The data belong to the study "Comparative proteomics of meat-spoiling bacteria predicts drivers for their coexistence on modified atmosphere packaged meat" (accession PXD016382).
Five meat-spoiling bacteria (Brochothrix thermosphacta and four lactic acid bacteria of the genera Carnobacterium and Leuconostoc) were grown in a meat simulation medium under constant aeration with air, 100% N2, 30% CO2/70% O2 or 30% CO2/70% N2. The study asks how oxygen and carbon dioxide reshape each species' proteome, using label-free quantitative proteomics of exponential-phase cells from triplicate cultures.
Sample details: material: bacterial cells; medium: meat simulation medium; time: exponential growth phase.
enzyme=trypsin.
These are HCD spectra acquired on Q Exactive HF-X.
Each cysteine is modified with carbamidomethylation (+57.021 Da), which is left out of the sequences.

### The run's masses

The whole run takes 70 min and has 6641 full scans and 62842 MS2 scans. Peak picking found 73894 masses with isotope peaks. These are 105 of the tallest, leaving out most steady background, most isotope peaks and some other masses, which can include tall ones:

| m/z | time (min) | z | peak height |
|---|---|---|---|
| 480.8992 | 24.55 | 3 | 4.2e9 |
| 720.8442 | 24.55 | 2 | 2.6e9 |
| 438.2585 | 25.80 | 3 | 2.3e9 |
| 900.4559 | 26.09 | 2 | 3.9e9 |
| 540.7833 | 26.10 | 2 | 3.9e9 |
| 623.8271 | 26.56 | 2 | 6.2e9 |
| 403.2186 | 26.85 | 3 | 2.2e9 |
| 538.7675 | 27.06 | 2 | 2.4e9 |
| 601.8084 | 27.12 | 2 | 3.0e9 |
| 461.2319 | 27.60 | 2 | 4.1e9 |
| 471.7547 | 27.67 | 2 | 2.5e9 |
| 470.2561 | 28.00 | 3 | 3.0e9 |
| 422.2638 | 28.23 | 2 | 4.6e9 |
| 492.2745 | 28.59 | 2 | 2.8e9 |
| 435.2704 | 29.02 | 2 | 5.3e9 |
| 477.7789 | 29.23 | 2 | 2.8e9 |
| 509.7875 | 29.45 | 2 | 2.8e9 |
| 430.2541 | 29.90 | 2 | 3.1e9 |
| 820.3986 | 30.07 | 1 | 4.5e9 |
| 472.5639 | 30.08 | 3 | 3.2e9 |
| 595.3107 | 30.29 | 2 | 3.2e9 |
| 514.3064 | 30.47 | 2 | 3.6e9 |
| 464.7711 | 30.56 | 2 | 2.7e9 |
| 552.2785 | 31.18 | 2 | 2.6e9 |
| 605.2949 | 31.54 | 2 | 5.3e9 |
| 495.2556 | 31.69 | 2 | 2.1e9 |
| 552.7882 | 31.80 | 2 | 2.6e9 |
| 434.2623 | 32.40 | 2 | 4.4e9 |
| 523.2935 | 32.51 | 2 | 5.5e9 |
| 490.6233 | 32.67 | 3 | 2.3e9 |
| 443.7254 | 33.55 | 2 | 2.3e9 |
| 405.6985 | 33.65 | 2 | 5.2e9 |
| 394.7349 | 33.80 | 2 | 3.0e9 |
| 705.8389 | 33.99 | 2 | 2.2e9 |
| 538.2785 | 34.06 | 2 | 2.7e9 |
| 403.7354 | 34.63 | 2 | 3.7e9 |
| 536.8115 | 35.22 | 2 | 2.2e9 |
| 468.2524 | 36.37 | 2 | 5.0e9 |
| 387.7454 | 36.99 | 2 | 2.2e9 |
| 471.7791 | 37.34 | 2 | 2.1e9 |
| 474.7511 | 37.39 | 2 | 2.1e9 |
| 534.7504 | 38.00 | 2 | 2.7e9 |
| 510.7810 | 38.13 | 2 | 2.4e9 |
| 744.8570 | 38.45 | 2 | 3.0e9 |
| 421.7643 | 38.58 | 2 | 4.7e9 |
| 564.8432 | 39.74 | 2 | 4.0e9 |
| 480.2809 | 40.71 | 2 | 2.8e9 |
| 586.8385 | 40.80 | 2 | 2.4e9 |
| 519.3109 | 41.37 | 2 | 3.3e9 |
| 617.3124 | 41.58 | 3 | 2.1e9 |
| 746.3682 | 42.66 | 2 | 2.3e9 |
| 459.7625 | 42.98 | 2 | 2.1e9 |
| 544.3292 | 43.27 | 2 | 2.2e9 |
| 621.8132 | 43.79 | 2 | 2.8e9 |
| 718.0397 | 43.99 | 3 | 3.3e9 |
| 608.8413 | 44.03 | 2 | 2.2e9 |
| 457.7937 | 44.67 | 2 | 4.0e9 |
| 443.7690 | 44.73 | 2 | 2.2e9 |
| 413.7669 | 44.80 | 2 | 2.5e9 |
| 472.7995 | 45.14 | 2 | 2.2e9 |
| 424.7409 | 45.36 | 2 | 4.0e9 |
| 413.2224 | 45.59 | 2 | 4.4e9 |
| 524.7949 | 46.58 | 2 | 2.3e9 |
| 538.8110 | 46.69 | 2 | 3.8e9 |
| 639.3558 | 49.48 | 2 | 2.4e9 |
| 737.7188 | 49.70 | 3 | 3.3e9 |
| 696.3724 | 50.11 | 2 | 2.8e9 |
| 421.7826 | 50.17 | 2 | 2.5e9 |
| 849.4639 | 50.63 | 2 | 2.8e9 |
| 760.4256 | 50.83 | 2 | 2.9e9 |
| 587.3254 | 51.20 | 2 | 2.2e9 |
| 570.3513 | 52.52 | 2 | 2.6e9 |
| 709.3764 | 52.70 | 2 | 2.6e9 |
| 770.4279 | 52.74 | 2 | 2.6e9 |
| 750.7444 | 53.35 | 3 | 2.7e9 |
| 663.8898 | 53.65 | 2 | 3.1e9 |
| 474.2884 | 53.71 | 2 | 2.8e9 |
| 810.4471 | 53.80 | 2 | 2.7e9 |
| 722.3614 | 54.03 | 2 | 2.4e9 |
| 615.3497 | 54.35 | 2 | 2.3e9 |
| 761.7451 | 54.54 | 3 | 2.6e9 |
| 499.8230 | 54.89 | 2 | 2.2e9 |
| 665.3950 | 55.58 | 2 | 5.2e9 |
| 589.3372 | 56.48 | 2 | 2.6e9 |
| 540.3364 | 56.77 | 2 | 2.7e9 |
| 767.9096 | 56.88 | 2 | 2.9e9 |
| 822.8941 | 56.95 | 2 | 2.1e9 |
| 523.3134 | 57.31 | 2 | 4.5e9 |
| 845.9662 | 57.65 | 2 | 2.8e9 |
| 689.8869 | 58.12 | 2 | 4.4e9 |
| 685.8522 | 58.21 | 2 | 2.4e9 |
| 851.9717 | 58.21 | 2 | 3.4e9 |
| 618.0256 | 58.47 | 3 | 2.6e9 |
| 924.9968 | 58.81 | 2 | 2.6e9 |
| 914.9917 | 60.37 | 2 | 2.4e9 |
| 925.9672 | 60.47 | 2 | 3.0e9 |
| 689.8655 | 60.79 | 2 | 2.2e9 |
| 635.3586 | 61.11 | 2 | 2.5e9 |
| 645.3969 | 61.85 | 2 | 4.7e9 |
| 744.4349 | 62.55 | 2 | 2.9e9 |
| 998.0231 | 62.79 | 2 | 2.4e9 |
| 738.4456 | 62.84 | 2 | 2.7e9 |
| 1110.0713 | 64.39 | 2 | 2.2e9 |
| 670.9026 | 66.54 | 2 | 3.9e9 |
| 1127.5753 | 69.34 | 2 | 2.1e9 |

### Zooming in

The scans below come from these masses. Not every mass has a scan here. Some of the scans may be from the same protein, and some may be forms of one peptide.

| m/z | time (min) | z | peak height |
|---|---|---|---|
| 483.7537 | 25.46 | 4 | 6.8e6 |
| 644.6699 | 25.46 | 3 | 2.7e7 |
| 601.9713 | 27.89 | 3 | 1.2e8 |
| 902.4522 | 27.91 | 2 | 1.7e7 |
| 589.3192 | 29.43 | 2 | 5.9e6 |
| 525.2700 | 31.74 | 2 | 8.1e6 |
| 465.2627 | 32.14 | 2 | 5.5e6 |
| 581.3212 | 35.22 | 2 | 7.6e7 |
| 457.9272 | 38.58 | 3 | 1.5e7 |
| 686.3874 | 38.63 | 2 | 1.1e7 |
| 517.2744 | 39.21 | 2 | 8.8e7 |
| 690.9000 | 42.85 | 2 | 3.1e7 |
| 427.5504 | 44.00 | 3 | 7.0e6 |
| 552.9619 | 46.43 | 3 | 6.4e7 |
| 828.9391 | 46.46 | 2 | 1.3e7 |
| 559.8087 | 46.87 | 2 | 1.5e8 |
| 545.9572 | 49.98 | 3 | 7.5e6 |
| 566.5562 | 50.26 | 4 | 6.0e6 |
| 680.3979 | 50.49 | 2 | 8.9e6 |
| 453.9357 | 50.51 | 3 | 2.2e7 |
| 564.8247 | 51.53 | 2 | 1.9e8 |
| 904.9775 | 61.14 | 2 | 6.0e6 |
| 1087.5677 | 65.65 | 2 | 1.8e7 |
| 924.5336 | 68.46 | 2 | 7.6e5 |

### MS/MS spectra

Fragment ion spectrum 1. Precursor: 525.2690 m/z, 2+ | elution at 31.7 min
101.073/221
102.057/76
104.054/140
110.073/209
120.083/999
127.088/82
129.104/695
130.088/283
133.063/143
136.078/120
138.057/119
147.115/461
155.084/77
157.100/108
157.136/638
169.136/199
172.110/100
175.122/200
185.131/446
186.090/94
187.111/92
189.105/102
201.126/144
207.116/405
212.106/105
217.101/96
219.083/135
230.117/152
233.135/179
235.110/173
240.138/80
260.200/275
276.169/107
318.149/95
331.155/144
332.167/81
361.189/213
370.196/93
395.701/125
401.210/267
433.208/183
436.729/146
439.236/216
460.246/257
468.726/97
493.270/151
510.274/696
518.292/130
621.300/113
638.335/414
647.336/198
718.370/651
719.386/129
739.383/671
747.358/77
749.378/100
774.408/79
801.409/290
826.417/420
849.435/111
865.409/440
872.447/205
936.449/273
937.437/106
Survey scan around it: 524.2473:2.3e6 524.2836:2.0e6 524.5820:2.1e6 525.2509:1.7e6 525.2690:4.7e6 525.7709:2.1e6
Marked peaks: {"y1": 147.115, "y2": 260.200, "y4": 518.292, "y5": 647.336, "y6": 718.370, "y7": 865.409, "y7(2+)": 433.208, "y8": 936.449, "y8(2+)": 468.726, "b2": 185.131, "b3": 332.167, "y1-18": 129.104, "y1-17": 130.088, "y7-64": 801.409, "y7-64(2+)": 401.210, "y8-64": 872.447, "y8-64(2+)": 436.729, "a2": 157.136, "p-64(2+)": 493.270, "imm E": 102.057, "imm M": 104.054}
Suggested sequence: LAM[Oxidation]AEEELK
Confidence: 0.99
Source protein: Uncharacterized protein (RAK27_03275, A0AAW9JSW1)

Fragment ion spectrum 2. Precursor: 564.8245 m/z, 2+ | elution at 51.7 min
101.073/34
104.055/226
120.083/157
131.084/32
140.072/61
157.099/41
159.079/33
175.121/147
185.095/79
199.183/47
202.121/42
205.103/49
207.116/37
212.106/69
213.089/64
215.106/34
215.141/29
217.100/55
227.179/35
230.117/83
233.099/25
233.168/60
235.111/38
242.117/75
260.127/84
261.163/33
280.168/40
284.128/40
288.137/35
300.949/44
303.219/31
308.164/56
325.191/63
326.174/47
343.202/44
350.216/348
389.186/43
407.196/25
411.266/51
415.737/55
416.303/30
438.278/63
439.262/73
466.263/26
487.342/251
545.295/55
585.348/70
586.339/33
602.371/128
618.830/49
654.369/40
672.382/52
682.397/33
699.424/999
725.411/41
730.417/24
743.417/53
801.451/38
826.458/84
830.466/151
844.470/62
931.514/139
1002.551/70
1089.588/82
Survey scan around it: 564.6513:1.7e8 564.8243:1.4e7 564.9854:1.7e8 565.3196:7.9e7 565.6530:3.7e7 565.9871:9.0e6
Marked peaks: {"y7": 730.417, "y8": 801.451, "b2": 215.106}
Suggested sequence: VDLADAVLNAK
Confidence: 0.90
Source protein: Uncharacterized protein (RAK27_03275, A0AAW9JSW1)

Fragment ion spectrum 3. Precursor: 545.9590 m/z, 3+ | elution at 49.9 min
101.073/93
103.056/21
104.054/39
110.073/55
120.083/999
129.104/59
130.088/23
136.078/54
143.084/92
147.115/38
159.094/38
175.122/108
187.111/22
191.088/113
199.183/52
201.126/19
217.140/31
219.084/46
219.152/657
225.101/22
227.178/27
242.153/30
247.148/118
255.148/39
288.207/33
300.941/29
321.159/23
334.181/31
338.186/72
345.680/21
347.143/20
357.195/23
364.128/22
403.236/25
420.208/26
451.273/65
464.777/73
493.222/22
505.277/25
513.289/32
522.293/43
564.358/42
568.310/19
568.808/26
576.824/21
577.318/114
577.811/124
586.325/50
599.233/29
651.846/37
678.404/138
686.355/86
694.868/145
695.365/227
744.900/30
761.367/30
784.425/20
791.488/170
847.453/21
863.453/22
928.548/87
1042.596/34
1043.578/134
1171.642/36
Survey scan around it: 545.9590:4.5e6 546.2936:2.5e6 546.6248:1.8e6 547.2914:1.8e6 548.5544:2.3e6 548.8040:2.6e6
Marked peaks: {"y1": 175.122, "y2": 338.186, "y3": 451.273, "y4": 564.358, "y5": 678.404, "y6": 791.488, "y7": 928.548, "y7(2+)": 464.777, "y8": 1043.578, "y8(2+)": 522.293, "y9": 1171.642, "y9(2+)": 586.325, "y10(2+)": 651.846, "y11(2+)": 695.365, "y12(2+)": 744.900, "b2": 247.148, "b3": 334.181, "y2-17": 321.159, "y8-18(2+)": 513.289, "y9-18(2+)": 577.318, "y9-17(2+)": 577.811, "y11-18(2+)": 686.355, "a2": 219.152, "internal VS": 187.111, "internal SM-28": 191.088, "internal LI-28": 199.183, "internal SM": 219.084, "internal LI": 227.178, "internal SMQ": 347.143, "imm Q": 101.073, "imm M": 104.054, "imm H": 110.073, "imm F": 120.083, "imm Y": 136.078}
Suggested sequence: FVSMQDHLNLIYR
Confidence: 0.99
Source protein: Aldo/keto reductase (KIJ12_07070, A0A9Q3SZE7, Leuconostoc gasicomitatum)

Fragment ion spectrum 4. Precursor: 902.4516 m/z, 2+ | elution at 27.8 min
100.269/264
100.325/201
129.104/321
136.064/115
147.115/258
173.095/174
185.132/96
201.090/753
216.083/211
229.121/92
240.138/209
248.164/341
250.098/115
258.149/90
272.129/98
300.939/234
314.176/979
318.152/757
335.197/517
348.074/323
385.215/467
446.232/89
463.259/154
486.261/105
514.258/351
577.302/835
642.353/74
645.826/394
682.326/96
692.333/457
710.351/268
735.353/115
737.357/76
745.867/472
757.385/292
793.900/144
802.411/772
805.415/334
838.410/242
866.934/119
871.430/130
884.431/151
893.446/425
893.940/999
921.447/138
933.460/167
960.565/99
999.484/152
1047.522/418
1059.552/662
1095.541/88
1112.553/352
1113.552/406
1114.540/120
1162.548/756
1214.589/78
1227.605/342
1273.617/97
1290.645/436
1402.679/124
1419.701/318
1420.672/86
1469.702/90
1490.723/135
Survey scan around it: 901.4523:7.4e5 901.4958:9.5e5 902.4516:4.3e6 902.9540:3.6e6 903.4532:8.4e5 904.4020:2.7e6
Marked peaks: {"y1": 147.115, "y2": 248.164, "y3": 335.197, "y4": 463.259, "y5": 577.302, "y6": 692.333, "y7": 805.415, "y9": 1047.522, "y10": 1162.548, "y11": 1290.645, "y11(2+)": 645.826, "y12": 1419.701, "y12(2+)": 710.351, "y13": 1490.723, "y13(2+)": 745.867, "y14(2+)": 802.411, "y15(2+)": 866.934, "b2": 201.090, "b3": 314.176, "b4": 385.215, "b5": 514.258, "b6": 642.353, "b7": 757.385, "b8": 871.430, "b9": 999.484, "b11": 1227.605, "b13": 1469.702, "b13(2+)": 735.353, "y1-18": 129.104, "y4-17": 446.232, "y11-17": 1273.617, "y12-17": 1402.679, "y13-17(2+)": 737.357, "y14-17(2+)": 793.900, "b10-17": 1095.541, "a2": 173.095, "a5": 486.261, "p-18(2+)": 893.446, "p-17(2+)": 893.940, "internal LA": 185.132, "internal LD": 229.121, "internal EK-18": 240.138, "internal EK": 258.149}
Suggested sequence: AELAEKDNQLDNQSTK
Confidence: 0.99
Source protein: Uncharacterized protein (RAK27_03275, A0AAW9JSW1)

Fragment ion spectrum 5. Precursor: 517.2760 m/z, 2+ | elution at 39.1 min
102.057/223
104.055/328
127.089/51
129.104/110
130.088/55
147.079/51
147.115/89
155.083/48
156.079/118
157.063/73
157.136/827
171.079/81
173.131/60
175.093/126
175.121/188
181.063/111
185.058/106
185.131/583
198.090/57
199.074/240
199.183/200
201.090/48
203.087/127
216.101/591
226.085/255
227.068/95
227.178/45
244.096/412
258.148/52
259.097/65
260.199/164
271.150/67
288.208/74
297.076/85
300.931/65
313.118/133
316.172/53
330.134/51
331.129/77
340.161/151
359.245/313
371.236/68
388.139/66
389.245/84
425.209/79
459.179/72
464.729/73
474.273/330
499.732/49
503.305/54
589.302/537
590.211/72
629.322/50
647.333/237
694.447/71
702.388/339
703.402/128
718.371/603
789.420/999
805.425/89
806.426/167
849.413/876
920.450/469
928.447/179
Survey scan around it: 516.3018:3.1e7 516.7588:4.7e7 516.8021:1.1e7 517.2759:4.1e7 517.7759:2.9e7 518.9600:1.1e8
Compared with scan 1, this peptide measures about 15.99 Da lighter. Recurring here: that scan's b2, y1, y2, y5 and y6. Moved by the same mass, divided by the ion's charge: scan 1's b3 to 316.172, y7 to 849.413, y7(2+) to 425.209, y8 to 920.450.
Marked peaks: {"y1": 147.115, "y2": 260.199, "y3": 389.245, "y5": 647.333, "y6": 718.371, "y7": 849.413, "y7(2+)": 425.209, "y8": 920.450, "b2": 185.131, "b3": 316.172, "y1-18": 129.104, "y1-17": 130.088, "y3-18": 371.236, "y5-18": 629.322, "a2": 157.136, "internal AEE": 330.134, "internal EEE": 388.139, "internal AEEE": 459.179, "imm E": 102.057, "imm M": 104.055}
Suggested sequence: LAMAEEELK
Confidence: 0.90
Source protein: Uncharacterized protein (RAK27_03275, A0AAW9JSW1)

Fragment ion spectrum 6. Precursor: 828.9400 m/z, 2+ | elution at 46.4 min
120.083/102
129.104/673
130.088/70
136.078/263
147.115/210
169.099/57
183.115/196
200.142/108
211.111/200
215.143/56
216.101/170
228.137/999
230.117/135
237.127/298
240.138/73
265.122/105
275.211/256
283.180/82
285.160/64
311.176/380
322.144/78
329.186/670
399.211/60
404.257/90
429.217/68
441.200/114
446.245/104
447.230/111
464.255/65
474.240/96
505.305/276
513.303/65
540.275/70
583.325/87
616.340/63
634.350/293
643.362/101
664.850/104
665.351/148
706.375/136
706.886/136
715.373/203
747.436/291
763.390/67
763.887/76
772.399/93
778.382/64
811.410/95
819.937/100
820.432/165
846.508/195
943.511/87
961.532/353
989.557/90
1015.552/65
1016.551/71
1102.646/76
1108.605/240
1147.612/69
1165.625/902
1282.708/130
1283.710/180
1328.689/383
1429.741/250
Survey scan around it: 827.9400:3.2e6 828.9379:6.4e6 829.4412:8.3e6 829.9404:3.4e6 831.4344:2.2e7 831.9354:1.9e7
Marked peaks: {"y1": 147.115, "y2": 275.211, "y3": 404.257, "y4": 505.305, "y5": 634.350, "y6": 747.436, "y7": 846.508, "y8": 961.532, "y9": 1108.605, "y10": 1165.625, "y11": 1328.689, "y11(2+)": 664.850, "y12": 1429.741, "y12(2+)": 715.373, "y13(2+)": 772.399, "b2": 228.137, "b3": 329.186, "y1-18": 129.104, "y1-17": 130.088, "y5-18": 616.340, "y10-18": 1147.612, "y12-18(2+)": 706.375, "y13-18(2+)": 763.390, "y13-17(2+)": 763.887, "b2-17": 211.111, "b3-18": 311.176, "b4-18": 474.240, "a2": 200.142, "p-18(2+)": 819.937, "p-17(2+)": 820.432, "internal NT": 216.101, "internal TY-28": 237.127, "internal TY": 265.122, "internal TYG": 322.144, "imm F": 120.083, "imm Y": 136.078, "y11(2+)+i": 665.351}
Suggested sequence: LNTYGFDVIETEKK
Confidence: 0.99
Source protein: Uncharacterized protein (RAK27_03275, A0AAW9JSW1)

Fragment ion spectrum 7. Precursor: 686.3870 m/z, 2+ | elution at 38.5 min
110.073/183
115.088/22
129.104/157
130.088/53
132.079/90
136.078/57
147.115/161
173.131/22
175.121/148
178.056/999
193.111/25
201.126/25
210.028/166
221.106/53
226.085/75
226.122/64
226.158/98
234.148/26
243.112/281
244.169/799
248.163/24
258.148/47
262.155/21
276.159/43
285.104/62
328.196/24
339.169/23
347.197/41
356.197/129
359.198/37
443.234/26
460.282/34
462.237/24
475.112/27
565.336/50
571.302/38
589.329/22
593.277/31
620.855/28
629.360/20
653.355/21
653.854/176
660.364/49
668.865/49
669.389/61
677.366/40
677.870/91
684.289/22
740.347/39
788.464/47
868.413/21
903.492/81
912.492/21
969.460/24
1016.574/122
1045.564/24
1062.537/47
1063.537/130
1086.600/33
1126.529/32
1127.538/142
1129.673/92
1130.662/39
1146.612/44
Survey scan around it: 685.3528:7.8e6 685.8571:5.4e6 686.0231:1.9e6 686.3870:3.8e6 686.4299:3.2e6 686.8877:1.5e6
Marked peaks: {"y1": 147.115, "y2": 276.159, "y3": 347.197, "y4": 460.282, "y5": 589.329, "y6": 660.364, "y7": 788.464, "y8": 903.492, "y9": 1016.574, "y10": 1129.673, "y10(2+)": 565.336, "y11(2+)": 629.360, "b2": 243.112, "b3": 356.197, "b8": 912.492, "y1-18": 129.104, "y1-17": 130.088, "y2-18": 258.148, "y11-17(2+)": 620.855, "b2-17": 226.085, "b3-17": 339.169, "p-17(2+)": 677.870}
Suggested sequence: NQLLDKAELAEK
Confidence: 0.99
Source protein: Uncharacterized protein (RAK27_03275, A0AAW9JSW1)

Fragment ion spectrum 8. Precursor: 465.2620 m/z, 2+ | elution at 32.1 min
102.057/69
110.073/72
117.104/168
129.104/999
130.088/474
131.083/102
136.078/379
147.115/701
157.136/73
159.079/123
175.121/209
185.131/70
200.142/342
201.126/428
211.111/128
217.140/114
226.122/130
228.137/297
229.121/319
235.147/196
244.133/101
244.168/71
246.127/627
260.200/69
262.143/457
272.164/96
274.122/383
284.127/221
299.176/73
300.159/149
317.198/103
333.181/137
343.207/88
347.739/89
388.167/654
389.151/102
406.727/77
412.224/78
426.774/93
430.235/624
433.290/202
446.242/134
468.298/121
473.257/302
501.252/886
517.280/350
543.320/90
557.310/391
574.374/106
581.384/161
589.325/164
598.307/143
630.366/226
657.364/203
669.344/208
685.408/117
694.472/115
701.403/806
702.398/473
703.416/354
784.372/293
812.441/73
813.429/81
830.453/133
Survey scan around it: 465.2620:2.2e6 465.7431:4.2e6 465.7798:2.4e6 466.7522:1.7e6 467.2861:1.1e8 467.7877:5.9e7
Marked peaks: {"y1": 147.115, "y4": 517.280, "y6": 701.403, "b2": 229.121, "y1-18": 129.104, "y1-17": 130.088, "y2-17": 244.133, "b2-18": 211.111, "a2": 201.126}
Suggested sequence: DLLAQQNK
Confidence: 0.85
Other possibilities: DLALQQNK, 0.10
The peaks leave doubt about the order of one residue pair.
Source protein: Large-conductance mechanosensitive channel (mscL, A0AAW9K6S6)

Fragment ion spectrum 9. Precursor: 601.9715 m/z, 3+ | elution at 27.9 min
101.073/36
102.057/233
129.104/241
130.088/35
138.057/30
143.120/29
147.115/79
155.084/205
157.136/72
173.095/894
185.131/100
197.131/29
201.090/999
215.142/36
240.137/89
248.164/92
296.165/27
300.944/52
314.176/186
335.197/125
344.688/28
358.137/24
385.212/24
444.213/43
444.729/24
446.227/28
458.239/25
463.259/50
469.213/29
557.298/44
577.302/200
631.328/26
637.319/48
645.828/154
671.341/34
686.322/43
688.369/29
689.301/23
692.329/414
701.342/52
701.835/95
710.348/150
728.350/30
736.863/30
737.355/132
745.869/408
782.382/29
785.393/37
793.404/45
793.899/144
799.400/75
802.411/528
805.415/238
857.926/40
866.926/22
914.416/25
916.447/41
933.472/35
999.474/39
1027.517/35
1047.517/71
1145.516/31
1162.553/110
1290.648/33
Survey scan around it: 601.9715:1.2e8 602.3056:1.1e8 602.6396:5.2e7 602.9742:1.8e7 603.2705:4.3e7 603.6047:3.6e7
The same neutral mass as scan 4, in a different charge state and at about the same time. Recurring here: scan 4's y9, y10, y11, y11(2+), y12(2+), y13(2+), y14(2+) and y15(2+).
Marked peaks: {"y1": 147.115, "y2": 248.164, "y3": 335.197, "y4": 463.259, "y5": 577.302, "y6": 692.329, "y7": 805.415, "y8": 933.472, "y9": 1047.517, "y10": 1162.553, "y11": 1290.648, "y11(2+)": 645.828, "y12(2+)": 710.348, "y13(2+)": 745.869, "y14(2+)": 802.411, "y15(2+)": 866.926, "b2": 201.090, "b3": 314.176, "b4": 385.212, "y1-18": 129.104, "y1-17": 130.088, "y4-17": 446.227, "y8-17": 916.447, "y8-18(2+)": 458.239, "y10-17": 1145.516, "y11-17(2+)": 637.319, "y12-18(2+)": 701.342, "y12-17(2+)": 701.835, "y13-18(2+)": 736.863, "y13-17(2+)": 737.355, "y14-18(2+)": 793.404, "y14-17(2+)": 793.899, "y15-18(2+)": 857.926, "b3-18": 296.165, "a2": 173.095, "internal LA-28": 157.136, "internal LA": 185.131, "internal AEKD": 444.213, "imm Q": 101.073, "imm E": 102.057}
Suggested sequence: AELAEKDNQLDNQSTK
Confidence: 0.99
Source protein: Uncharacterized protein (RAK27_03275, A0AAW9JSW1)

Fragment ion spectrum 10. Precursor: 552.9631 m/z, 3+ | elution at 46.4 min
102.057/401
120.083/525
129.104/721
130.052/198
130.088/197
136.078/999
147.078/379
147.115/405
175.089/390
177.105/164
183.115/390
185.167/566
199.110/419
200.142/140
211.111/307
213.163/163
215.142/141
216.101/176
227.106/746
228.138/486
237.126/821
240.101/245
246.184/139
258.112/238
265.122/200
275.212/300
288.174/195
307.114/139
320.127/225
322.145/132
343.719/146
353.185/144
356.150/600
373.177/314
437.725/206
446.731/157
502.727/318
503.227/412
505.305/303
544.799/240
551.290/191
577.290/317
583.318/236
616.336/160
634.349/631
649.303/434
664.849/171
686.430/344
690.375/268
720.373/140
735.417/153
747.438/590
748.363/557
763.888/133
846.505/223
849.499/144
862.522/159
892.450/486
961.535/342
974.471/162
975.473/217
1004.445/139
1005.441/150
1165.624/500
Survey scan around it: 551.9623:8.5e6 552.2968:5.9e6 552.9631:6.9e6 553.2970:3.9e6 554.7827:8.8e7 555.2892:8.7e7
Same neutral mass as scan 6, in a different charge state and at about the same time. The peaks in common include that scan's y2, y4, y5, y6, y7, y8, y10 and y11(2+).
Marked peaks: {"y1": 147.115, "y2": 275.212, "y4": 505.305, "y5": 634.349, "y6": 747.438, "y7": 846.505, "y8": 961.535, "y10": 1165.624, "y10(2+)": 583.318, "y11(2+)": 664.849, "b2": 228.138, "y1-18": 129.104, "y1-17": 130.088, "y5-18": 616.336, "y13-17(2+)": 763.888, "b2-17": 211.111, "a2": 200.142, "internal GFD": 320.127, "internal TYG": 322.145, "imm E": 102.057, "imm F": 120.083, "imm Y": 136.078}
Suggested sequence: LNTYGFDVIETEKK
Confidence: 0.99
Source protein: Uncharacterized protein (RAK27_03275, A0AAW9JSW1)

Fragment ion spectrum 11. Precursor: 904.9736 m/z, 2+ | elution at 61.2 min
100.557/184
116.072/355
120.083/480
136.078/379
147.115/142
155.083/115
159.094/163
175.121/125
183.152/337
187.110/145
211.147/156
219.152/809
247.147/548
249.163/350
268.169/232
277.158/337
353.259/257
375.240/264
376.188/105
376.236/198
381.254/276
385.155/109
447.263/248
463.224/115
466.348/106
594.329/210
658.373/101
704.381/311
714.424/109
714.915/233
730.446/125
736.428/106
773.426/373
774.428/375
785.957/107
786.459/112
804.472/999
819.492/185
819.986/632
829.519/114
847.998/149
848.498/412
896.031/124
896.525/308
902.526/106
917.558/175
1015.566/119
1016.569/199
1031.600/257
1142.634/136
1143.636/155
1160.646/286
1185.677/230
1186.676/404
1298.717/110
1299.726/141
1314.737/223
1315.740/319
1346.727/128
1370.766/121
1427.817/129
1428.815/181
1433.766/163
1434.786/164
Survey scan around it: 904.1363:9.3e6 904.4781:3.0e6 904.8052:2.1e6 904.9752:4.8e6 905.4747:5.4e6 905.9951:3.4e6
Marked peaks: {"y1": 147.115, "y4": 447.263, "y5": 594.329, "y7": 804.472, "y8": 917.558, "y9": 1031.600, "y10": 1160.646, "y11": 1346.727, "y12": 1433.766, "b2": 247.147, "b3": 376.188, "b4": 463.224, "y7-18": 786.459, "y10-18": 1142.634, "a2": 219.152, "imm F": 120.083, "imm W": 159.094, "y10-18+i": 1143.636}
Suggested sequence: FVESWENLPLFATQK
Confidence: 0.99
Source protein: Putative 2-succinyl-6-hydroxy-2,4-cyclohexadiene-1-carboxylate synthase (menH, A0AAW9K6U6)

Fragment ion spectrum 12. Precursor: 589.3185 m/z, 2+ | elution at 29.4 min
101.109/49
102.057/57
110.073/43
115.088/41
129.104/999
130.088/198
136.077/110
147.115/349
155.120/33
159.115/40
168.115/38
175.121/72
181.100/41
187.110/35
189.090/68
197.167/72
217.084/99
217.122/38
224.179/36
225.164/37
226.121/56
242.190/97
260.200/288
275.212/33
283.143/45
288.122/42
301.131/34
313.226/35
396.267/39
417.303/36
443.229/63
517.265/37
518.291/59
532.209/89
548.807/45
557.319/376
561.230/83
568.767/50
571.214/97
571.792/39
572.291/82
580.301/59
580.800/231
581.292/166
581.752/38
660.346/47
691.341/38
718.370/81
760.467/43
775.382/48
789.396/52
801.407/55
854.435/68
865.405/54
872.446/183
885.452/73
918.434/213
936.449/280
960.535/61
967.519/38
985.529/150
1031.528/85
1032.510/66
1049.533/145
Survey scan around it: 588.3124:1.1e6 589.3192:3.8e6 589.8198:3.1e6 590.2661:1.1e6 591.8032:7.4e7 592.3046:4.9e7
Compared with scan 1, the neutral mass is about 128.10 Da heavier. Shared peaks include scan 1's y1, y2, y4, y6, y7 and y8. Shifted by that mass: that scan's b2 to 313.226 (b3 here).
Marked peaks: {"y1": 147.115, "y2": 260.200, "y4": 518.291, "y6": 718.370, "y7": 865.405, "y8": 936.449, "y9": 1049.533, "b2": 242.190, "b3": 313.226, "b6": 660.346, "b7": 789.396, "b8": 918.434, "b9": 1031.528, "y1-18": 129.104, "y1-17": 130.088, "y7-64": 801.407, "y8-64": 872.446, "y9-64": 985.529, "y9-17": 1032.510, "b2-18": 224.179, "b2-17": 225.164, "b4-64": 396.267, "b8-64": 854.435, "b9-64": 967.519, "a1": 101.109, "p-64(2+)": 557.319, "p-17(2+)": 580.800, "imm E": 102.057}
Suggested sequence: KLAM[Oxidation]AEEELK
Confidence: 0.99
Source protein: Uncharacterized protein (RAK27_03275, A0AAW9JSW1)

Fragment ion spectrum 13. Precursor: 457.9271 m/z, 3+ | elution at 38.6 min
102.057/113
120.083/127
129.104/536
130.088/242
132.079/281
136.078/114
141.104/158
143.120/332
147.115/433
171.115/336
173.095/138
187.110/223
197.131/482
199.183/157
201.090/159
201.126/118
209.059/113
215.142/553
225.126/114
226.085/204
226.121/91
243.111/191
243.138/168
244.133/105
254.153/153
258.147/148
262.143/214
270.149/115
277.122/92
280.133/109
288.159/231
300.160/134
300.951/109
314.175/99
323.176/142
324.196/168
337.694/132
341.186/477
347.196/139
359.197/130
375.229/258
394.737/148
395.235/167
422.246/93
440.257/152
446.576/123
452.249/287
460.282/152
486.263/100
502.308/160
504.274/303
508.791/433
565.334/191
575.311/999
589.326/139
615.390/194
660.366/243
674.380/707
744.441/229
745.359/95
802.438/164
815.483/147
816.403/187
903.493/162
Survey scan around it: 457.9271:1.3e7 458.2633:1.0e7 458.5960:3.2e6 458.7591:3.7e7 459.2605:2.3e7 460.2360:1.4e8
Same neutral mass as scan 7, in a different charge state and at about the same time. The peaks in common include that scan's b2, y1, y3, y4, y5, y6, y8 and y10(2+).
Marked peaks: {"y1": 147.115, "y3": 347.196, "y4": 460.282, "y5": 589.326, "y6": 660.366, "y7(2+)": 394.737, "y8": 903.493, "y8(2+)": 452.249, "y9(2+)": 508.791, "y10(2+)": 565.334, "b2": 243.111, "y1-18": 129.104, "y1-17": 130.088, "y2-18": 258.147, "b2-17": 226.085, "internal AEL": 314.175, "imm E": 102.057}
Suggested sequence: NQLLDKAELAEK
Confidence: 0.99
Source protein: Uncharacterized protein (RAK27_03275, A0AAW9JSW1)

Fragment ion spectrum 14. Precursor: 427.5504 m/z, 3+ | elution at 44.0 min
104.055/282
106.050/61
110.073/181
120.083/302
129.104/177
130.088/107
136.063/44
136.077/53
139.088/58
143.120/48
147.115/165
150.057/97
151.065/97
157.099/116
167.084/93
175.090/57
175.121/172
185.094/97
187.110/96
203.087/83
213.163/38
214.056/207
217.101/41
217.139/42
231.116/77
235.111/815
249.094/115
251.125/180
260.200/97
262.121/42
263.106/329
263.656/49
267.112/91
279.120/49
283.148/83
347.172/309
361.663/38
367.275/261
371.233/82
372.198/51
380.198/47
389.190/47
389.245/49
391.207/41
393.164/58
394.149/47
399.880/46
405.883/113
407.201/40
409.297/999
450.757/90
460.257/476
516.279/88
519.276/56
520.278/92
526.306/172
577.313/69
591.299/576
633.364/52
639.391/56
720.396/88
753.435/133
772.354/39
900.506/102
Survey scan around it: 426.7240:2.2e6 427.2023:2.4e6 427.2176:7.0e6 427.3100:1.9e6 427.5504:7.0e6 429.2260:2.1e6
Marked peaks: no ion series assigned
Suggested sequence: unidentified

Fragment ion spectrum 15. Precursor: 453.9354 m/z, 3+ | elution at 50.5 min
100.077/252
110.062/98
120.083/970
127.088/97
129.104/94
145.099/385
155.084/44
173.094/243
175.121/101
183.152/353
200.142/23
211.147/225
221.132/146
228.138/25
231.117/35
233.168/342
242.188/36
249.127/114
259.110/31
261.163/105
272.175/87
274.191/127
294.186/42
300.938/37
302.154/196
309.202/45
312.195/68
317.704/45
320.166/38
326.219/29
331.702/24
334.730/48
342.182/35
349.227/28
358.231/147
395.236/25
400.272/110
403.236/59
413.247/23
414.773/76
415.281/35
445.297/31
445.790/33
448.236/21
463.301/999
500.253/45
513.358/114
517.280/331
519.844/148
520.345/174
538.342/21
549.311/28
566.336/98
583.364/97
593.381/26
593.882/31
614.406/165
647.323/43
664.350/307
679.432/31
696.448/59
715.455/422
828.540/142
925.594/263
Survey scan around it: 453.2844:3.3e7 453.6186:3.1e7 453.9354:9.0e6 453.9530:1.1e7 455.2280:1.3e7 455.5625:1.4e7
Marked peaks: {"y1": 175.121, "y2": 274.191, "y3": 403.236, "y4": 517.280, "y5": 664.350, "b2": 242.188, "b5": 583.364, "b6": 696.448, "y4-17": 500.253, "y5-17": 647.323, "b5-17": 566.336, "internal LNN": 342.182, "imm F": 120.083}
Suggested sequence: LKLNNLFNEVR
Confidence: 0.99
Source protein: Uncharacterized protein (RAK27_03275, A0AAW9JSW1)
Likely also present: ATFLPLTTIKPR (3+), giving b2 173.094, y2 272.175, b3 320.166, y3 400.272, y4 513.358, y5 614.406, y6 715.455, y7 828.540, y8 925.594

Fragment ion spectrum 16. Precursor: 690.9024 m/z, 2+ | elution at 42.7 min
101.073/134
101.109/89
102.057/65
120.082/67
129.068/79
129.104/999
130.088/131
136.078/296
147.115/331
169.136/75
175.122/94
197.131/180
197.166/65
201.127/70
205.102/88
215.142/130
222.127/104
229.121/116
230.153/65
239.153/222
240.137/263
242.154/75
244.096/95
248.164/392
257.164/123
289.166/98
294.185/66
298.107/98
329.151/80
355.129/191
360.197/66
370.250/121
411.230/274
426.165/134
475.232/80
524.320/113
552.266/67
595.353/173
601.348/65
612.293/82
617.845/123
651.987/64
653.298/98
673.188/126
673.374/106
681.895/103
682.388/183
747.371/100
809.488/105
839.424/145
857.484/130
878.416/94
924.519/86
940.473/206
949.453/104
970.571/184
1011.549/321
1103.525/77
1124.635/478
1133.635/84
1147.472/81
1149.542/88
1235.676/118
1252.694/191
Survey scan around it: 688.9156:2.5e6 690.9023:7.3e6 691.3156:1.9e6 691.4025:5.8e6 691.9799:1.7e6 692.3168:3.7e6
Marked peaks: {"y1": 147.115, "y2": 248.164, "y3": 411.230, "y4": 524.320, "y5": 595.353, "y7": 809.488, "y8": 924.519, "y9": 1011.549, "y10": 1124.635, "y11": 1252.694, "b2": 257.164, "b3": 370.250, "b8": 857.484, "b9": 970.571, "b10": 1133.635, "b11(2+)": 617.845, "y1-18": 129.104, "y1-17": 130.088, "y2-18": 230.153, "y11-17": 1235.676, "b2-18": 239.153, "b2-17": 240.137, "a1": 101.109, "p-18(2+)": 681.895, "p-17(2+)": 682.388, "internal TI-18": 197.131, "internal LS": 201.127, "internal TI": 215.142, "internal QL": 242.154, "imm Q": 101.073, "imm Y": 136.078}
Suggested sequence: KQLSDTIALYTK
Confidence: 0.99
Source protein: Uncharacterized protein (RAK27_03275, A0AAW9JSW1)
Likely also present: MTAEAMTELDNR (2+), giving y1 175.122, y2 289.166, y6 747.371, y7 878.416, y8 949.453, y10 1149.542

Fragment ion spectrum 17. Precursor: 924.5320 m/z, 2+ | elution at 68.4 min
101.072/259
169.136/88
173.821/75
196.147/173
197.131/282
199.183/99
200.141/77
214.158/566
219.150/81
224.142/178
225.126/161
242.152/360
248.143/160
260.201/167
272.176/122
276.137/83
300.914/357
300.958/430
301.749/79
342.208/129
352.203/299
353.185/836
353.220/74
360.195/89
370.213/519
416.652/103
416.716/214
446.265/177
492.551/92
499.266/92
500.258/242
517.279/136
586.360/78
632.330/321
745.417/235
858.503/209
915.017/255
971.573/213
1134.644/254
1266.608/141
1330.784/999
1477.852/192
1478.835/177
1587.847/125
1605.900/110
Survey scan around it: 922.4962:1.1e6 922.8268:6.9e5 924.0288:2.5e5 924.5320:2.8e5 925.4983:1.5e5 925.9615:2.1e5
Marked peaks: {"y2": 260.201, "y4": 446.265, "y6": 632.330, "y7": 745.417, "y8": 858.503, "y9": 971.573, "y10": 1134.644, "y12": 1330.784, "y13": 1477.852, "y14": 1605.900, "b2": 242.152, "b3": 370.213, "b4": 517.279, "b14": 1587.847, "b2-18": 224.142, "b2-17": 225.126, "b3-18": 352.203, "b3-17": 353.185, "b4-18": 499.266, "b4-17": 500.258, "a1": 101.072, "a2": 214.158, "a3": 342.208, "p-18(2+)": 915.017, "internal PV-28": 169.136, "internal PV": 197.131, "internal QF-28": 248.143, "internal QF": 276.137, "internal PVY": 360.195}
Suggested sequence: QIQFPVYLLIGEADLK selected as M+1
Confidence: 0.99
Source protein: Putative 2-succinyl-6-hydroxy-2,4-cyclohexadiene-1-carboxylate synthase (menH, A0AAW9K6U6)

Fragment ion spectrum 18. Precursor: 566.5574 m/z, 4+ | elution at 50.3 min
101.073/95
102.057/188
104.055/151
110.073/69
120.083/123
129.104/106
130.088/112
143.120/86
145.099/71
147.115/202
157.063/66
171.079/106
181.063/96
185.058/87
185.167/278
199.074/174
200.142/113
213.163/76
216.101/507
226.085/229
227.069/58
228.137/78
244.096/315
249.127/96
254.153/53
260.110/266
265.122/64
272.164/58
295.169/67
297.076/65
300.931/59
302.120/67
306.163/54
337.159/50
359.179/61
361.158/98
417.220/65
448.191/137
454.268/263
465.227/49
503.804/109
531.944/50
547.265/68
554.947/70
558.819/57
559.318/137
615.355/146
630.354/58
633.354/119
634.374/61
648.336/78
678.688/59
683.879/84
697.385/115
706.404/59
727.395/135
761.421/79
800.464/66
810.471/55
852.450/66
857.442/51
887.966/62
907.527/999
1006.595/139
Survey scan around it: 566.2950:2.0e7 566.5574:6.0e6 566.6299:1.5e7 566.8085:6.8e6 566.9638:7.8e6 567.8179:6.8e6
Marked peaks: {"y1": 147.115, "y6": 706.404, "y16(2+)": 852.450, "y17(2+)": 887.966, "b2": 213.163, "y1-18": 129.104, "y1-17": 130.088, "y2-18": 200.142, "a2": 185.167, "imm Q": 101.073, "imm E": 102.057, "imm M": 104.055, "imm H": 110.073, "imm F": 120.083}
Suggested sequence: LVEFAGAGHAPHIEQPMLFAK
Confidence: 0.90
Source protein: Putative 2-succinyl-6-hydroxy-2,4-cyclohexadiene-1-carboxylate synthase (menH, A0AAW9K6U6)
Likely also present: NESTMQVPLHNWLK (3+), giving b2 244.096, y5 697.385, y6 810.471, y7 907.527, y8 1006.595

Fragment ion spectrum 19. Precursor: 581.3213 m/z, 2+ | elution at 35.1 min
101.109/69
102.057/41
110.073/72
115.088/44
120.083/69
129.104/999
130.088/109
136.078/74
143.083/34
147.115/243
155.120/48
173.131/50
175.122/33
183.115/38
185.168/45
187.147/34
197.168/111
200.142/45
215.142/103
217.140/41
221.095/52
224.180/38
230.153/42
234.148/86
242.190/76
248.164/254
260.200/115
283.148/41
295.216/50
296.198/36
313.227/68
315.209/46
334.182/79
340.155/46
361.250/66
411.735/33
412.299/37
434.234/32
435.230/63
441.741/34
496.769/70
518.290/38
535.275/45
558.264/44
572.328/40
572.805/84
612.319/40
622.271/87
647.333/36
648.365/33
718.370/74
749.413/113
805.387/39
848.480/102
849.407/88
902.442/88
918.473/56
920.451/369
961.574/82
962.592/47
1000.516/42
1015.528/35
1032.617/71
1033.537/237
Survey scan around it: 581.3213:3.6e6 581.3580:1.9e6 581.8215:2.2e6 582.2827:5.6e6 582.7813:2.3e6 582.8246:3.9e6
Compared with scan 12, the neutral mass is about 15.99 Da lighter. Recurring here: that scan's b2, b3, y1, y2, y4 and y6. Moved by the same mass: that scan's b8 to 902.442, b9 to 1015.528, y7 to 849.407, y8 to 920.451, y9 to 1033.537.
Marked peaks: {"y1": 147.115, "y2": 260.200, "y4": 518.290, "y5": 647.333, "y6": 718.370, "y7": 849.407, "y8": 920.451, "y9": 1033.537, "b2": 242.190, "b3": 313.227, "b8": 902.442, "b9": 1015.528, "y1-18": 129.104, "y1-17": 130.088, "b2-18": 224.180, "b3-18": 295.216, "b3-17": 296.198, "a1": 101.109, "p-17(2+)": 572.805, "imm E": 102.057}
Suggested sequence: KLAMAEEELK
Confidence: 0.99
Source protein: Uncharacterized protein (RAK27_03275, A0AAW9JSW1)
Likely also present: KAIVTLTAESK (2+), giving b2 200.142, y2 234.148, b4 412.299, y5 535.275, y6 648.365, y7 749.413, y8 848.480, y9 961.574

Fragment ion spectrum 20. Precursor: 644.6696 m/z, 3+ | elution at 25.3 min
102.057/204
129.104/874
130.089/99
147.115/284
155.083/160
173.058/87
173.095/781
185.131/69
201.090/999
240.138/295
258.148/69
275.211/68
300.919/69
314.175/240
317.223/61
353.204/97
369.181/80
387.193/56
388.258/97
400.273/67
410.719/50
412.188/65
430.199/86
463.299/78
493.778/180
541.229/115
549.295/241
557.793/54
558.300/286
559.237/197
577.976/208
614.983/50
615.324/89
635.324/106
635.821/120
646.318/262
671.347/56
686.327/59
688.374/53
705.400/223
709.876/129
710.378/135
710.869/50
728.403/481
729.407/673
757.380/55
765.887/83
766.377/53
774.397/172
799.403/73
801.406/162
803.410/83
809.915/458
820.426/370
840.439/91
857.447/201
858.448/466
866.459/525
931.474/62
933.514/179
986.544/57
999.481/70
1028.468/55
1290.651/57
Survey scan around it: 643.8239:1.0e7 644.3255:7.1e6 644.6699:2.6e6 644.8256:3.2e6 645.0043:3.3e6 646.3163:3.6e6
Against scan 9, this peptide measures about 128.09 Da heavier. Recurring here: that scan's b2, b3 and y1. Shifted by that mass: that scan's y3 to 463.299 (y4 here), y5 to 705.400 (y6 here), y6 to 820.426 (y7 here), y7 to 933.514 (y8 here), y10 to 1290.651 (y11 here).
Marked peaks: {"y1": 147.115, "y2": 275.211, "y4": 463.299, "y6": 705.400, "y6(2+)": 353.204, "y7": 820.426, "y7(2+)": 410.719, "y8": 933.514, "y11": 1290.651, "y12(2+)": 709.876, "y13(2+)": 774.397, "y14(2+)": 809.915, "y15(2+)": 866.459, "y15(3+)": 577.976, "b2": 201.090, "b3": 314.175, "b7": 757.380, "b9": 999.481, "y1-18": 129.104, "y1-17": 130.089, "y6-17": 688.374, "y13-17(2+)": 765.887, "y14-17(2+)": 801.406, "y15-18(2+)": 857.447, "a2": 173.095, "internal LA": 185.131, "internal EK-18": 240.138, "internal EK": 258.148, "imm E": 102.057, "y12(2+)+i": 710.378}
Suggested sequence: AELAEKDNQLDNQSTKK
Confidence: 0.99
Source protein: Uncharacterized protein (RAK27_03275, A0AAW9JSW1)
Likely also present: GDEKEPNEAGLK (2+), giving b2 173.058, y3 317.223, y4 388.258, b4 430.199, y7 728.403

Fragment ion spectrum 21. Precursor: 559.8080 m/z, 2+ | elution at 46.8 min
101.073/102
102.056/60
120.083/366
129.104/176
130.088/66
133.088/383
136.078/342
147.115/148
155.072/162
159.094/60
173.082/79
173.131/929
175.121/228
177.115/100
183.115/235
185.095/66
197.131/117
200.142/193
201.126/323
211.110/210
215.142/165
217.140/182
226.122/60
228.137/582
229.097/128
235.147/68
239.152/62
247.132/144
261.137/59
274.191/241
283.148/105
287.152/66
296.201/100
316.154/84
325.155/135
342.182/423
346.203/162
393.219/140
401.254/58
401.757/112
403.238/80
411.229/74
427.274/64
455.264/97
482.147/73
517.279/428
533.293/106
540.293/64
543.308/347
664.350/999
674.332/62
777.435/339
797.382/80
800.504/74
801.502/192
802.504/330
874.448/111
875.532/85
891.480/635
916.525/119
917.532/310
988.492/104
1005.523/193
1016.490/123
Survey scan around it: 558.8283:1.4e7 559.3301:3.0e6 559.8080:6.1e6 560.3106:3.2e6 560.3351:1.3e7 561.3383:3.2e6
Relative to scan 15, the neutral mass is about 241.18 Da lighter. Recurring here: that scan's y1, y2, y3, y4 and y5. Moved by the same mass: scan 15's b5 to 342.182 (b3 here), b6 to 455.264 (b4 here).
Marked peaks: {"y1": 175.121, "y2": 274.191, "y3": 403.238, "y4": 517.279, "y5": 664.350, "y6": 777.435, "y7": 891.480, "y8": 1005.523, "b2": 228.137, "b3": 342.182, "b4": 455.264, "y7-17": 874.448, "y8-17": 988.492, "b2-17": 211.110, "b3-17": 325.155, "a2": 200.142, "a4": 427.274, "internal NN": 229.097, "imm E": 102.056, "imm F": 120.083}
Suggested sequence: LNNLFNEVR
Confidence: 0.99
Source protein: Uncharacterized protein (RAK27_03275, A0AAW9JSW1)

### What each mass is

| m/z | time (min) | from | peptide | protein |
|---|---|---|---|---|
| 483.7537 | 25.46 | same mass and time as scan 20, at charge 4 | AELAEKDNQLDNQSTKK | Uncharacterized protein (A0AAW9JSW1) |
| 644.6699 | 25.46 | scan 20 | AELAEKDNQLDNQSTKK | Uncharacterized protein (A0AAW9JSW1) |
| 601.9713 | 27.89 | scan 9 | AELAEKDNQLDNQSTK | Uncharacterized protein (A0AAW9JSW1) |
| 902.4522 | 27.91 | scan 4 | AELAEKDNQLDNQSTK | Uncharacterized protein (A0AAW9JSW1) |
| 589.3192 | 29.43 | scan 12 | KLAM[Oxidation]AEEELK | Uncharacterized protein (A0AAW9JSW1) |
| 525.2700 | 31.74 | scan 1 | LAM[Oxidation]AEEELK | Uncharacterized protein (A0AAW9JSW1) |
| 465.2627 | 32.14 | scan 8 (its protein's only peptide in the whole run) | DLLAQQNK | mscL (rests on one peptide) |
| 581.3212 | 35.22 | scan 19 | KLAMAEEELK | Uncharacterized protein (A0AAW9JSW1) |
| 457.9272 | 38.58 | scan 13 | NQLLDKAELAEK | Uncharacterized protein (A0AAW9JSW1) |
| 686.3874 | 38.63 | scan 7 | NQLLDKAELAEK | Uncharacterized protein (A0AAW9JSW1) |
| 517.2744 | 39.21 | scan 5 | LAMAEEELK | Uncharacterized protein (A0AAW9JSW1) |
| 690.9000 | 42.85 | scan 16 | KQLSDTIALYTK | Uncharacterized protein (A0AAW9JSW1) |
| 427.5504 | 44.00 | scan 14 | unknown | - |
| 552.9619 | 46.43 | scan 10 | LNTYGFDVIETEKK | Uncharacterized protein (A0AAW9JSW1) |
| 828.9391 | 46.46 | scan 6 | LNTYGFDVIETEKK | Uncharacterized protein (A0AAW9JSW1) |
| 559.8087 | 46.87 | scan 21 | LNNLFNEVR | Uncharacterized protein (A0AAW9JSW1) |
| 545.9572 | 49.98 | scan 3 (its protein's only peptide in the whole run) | FVSMQDHLNLIYR | Aldo/keto reductase (A0A9Q3SZE7) (rests on one peptide) |
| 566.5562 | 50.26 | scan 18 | LVEFAGAGHAPHIEQPMLFAK | menH |
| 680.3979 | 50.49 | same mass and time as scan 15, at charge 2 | LKLNNLFNEVR | Uncharacterized protein (A0AAW9JSW1) |
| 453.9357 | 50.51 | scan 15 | LKLNNLFNEVR | Uncharacterized protein (A0AAW9JSW1) |
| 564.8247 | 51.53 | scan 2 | VDLADAVLNAK | Uncharacterized protein (A0AAW9JSW1) |
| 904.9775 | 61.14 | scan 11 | FVESWENLPLFATQK | menH |
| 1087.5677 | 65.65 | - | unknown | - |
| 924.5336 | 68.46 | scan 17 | QIQFPVYLLIGEADLK selected as M+1 | menH |

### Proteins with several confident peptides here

- Scans 1, 2, 4, 5, 6, 7, 9, 10, 12, 13, 15, 16, 19, 20 and 21: 10 peptides of Uncharacterized protein (RAK27_03275, A0AAW9JSW1). These scans cover residues 85-94, 101-134, 149-162, 185-195 and 239-249 of its 265 residues.
- Scans 11, 17 and 18: 3 peptides of Putative 2-succinyl-6-hydroxy-2,4-cyclohexadiene-1-carboxylate synthase (menH, A0AAW9K6U6). These scans cover residues 154-168, 211-226 and 243-263 of its 273 residues.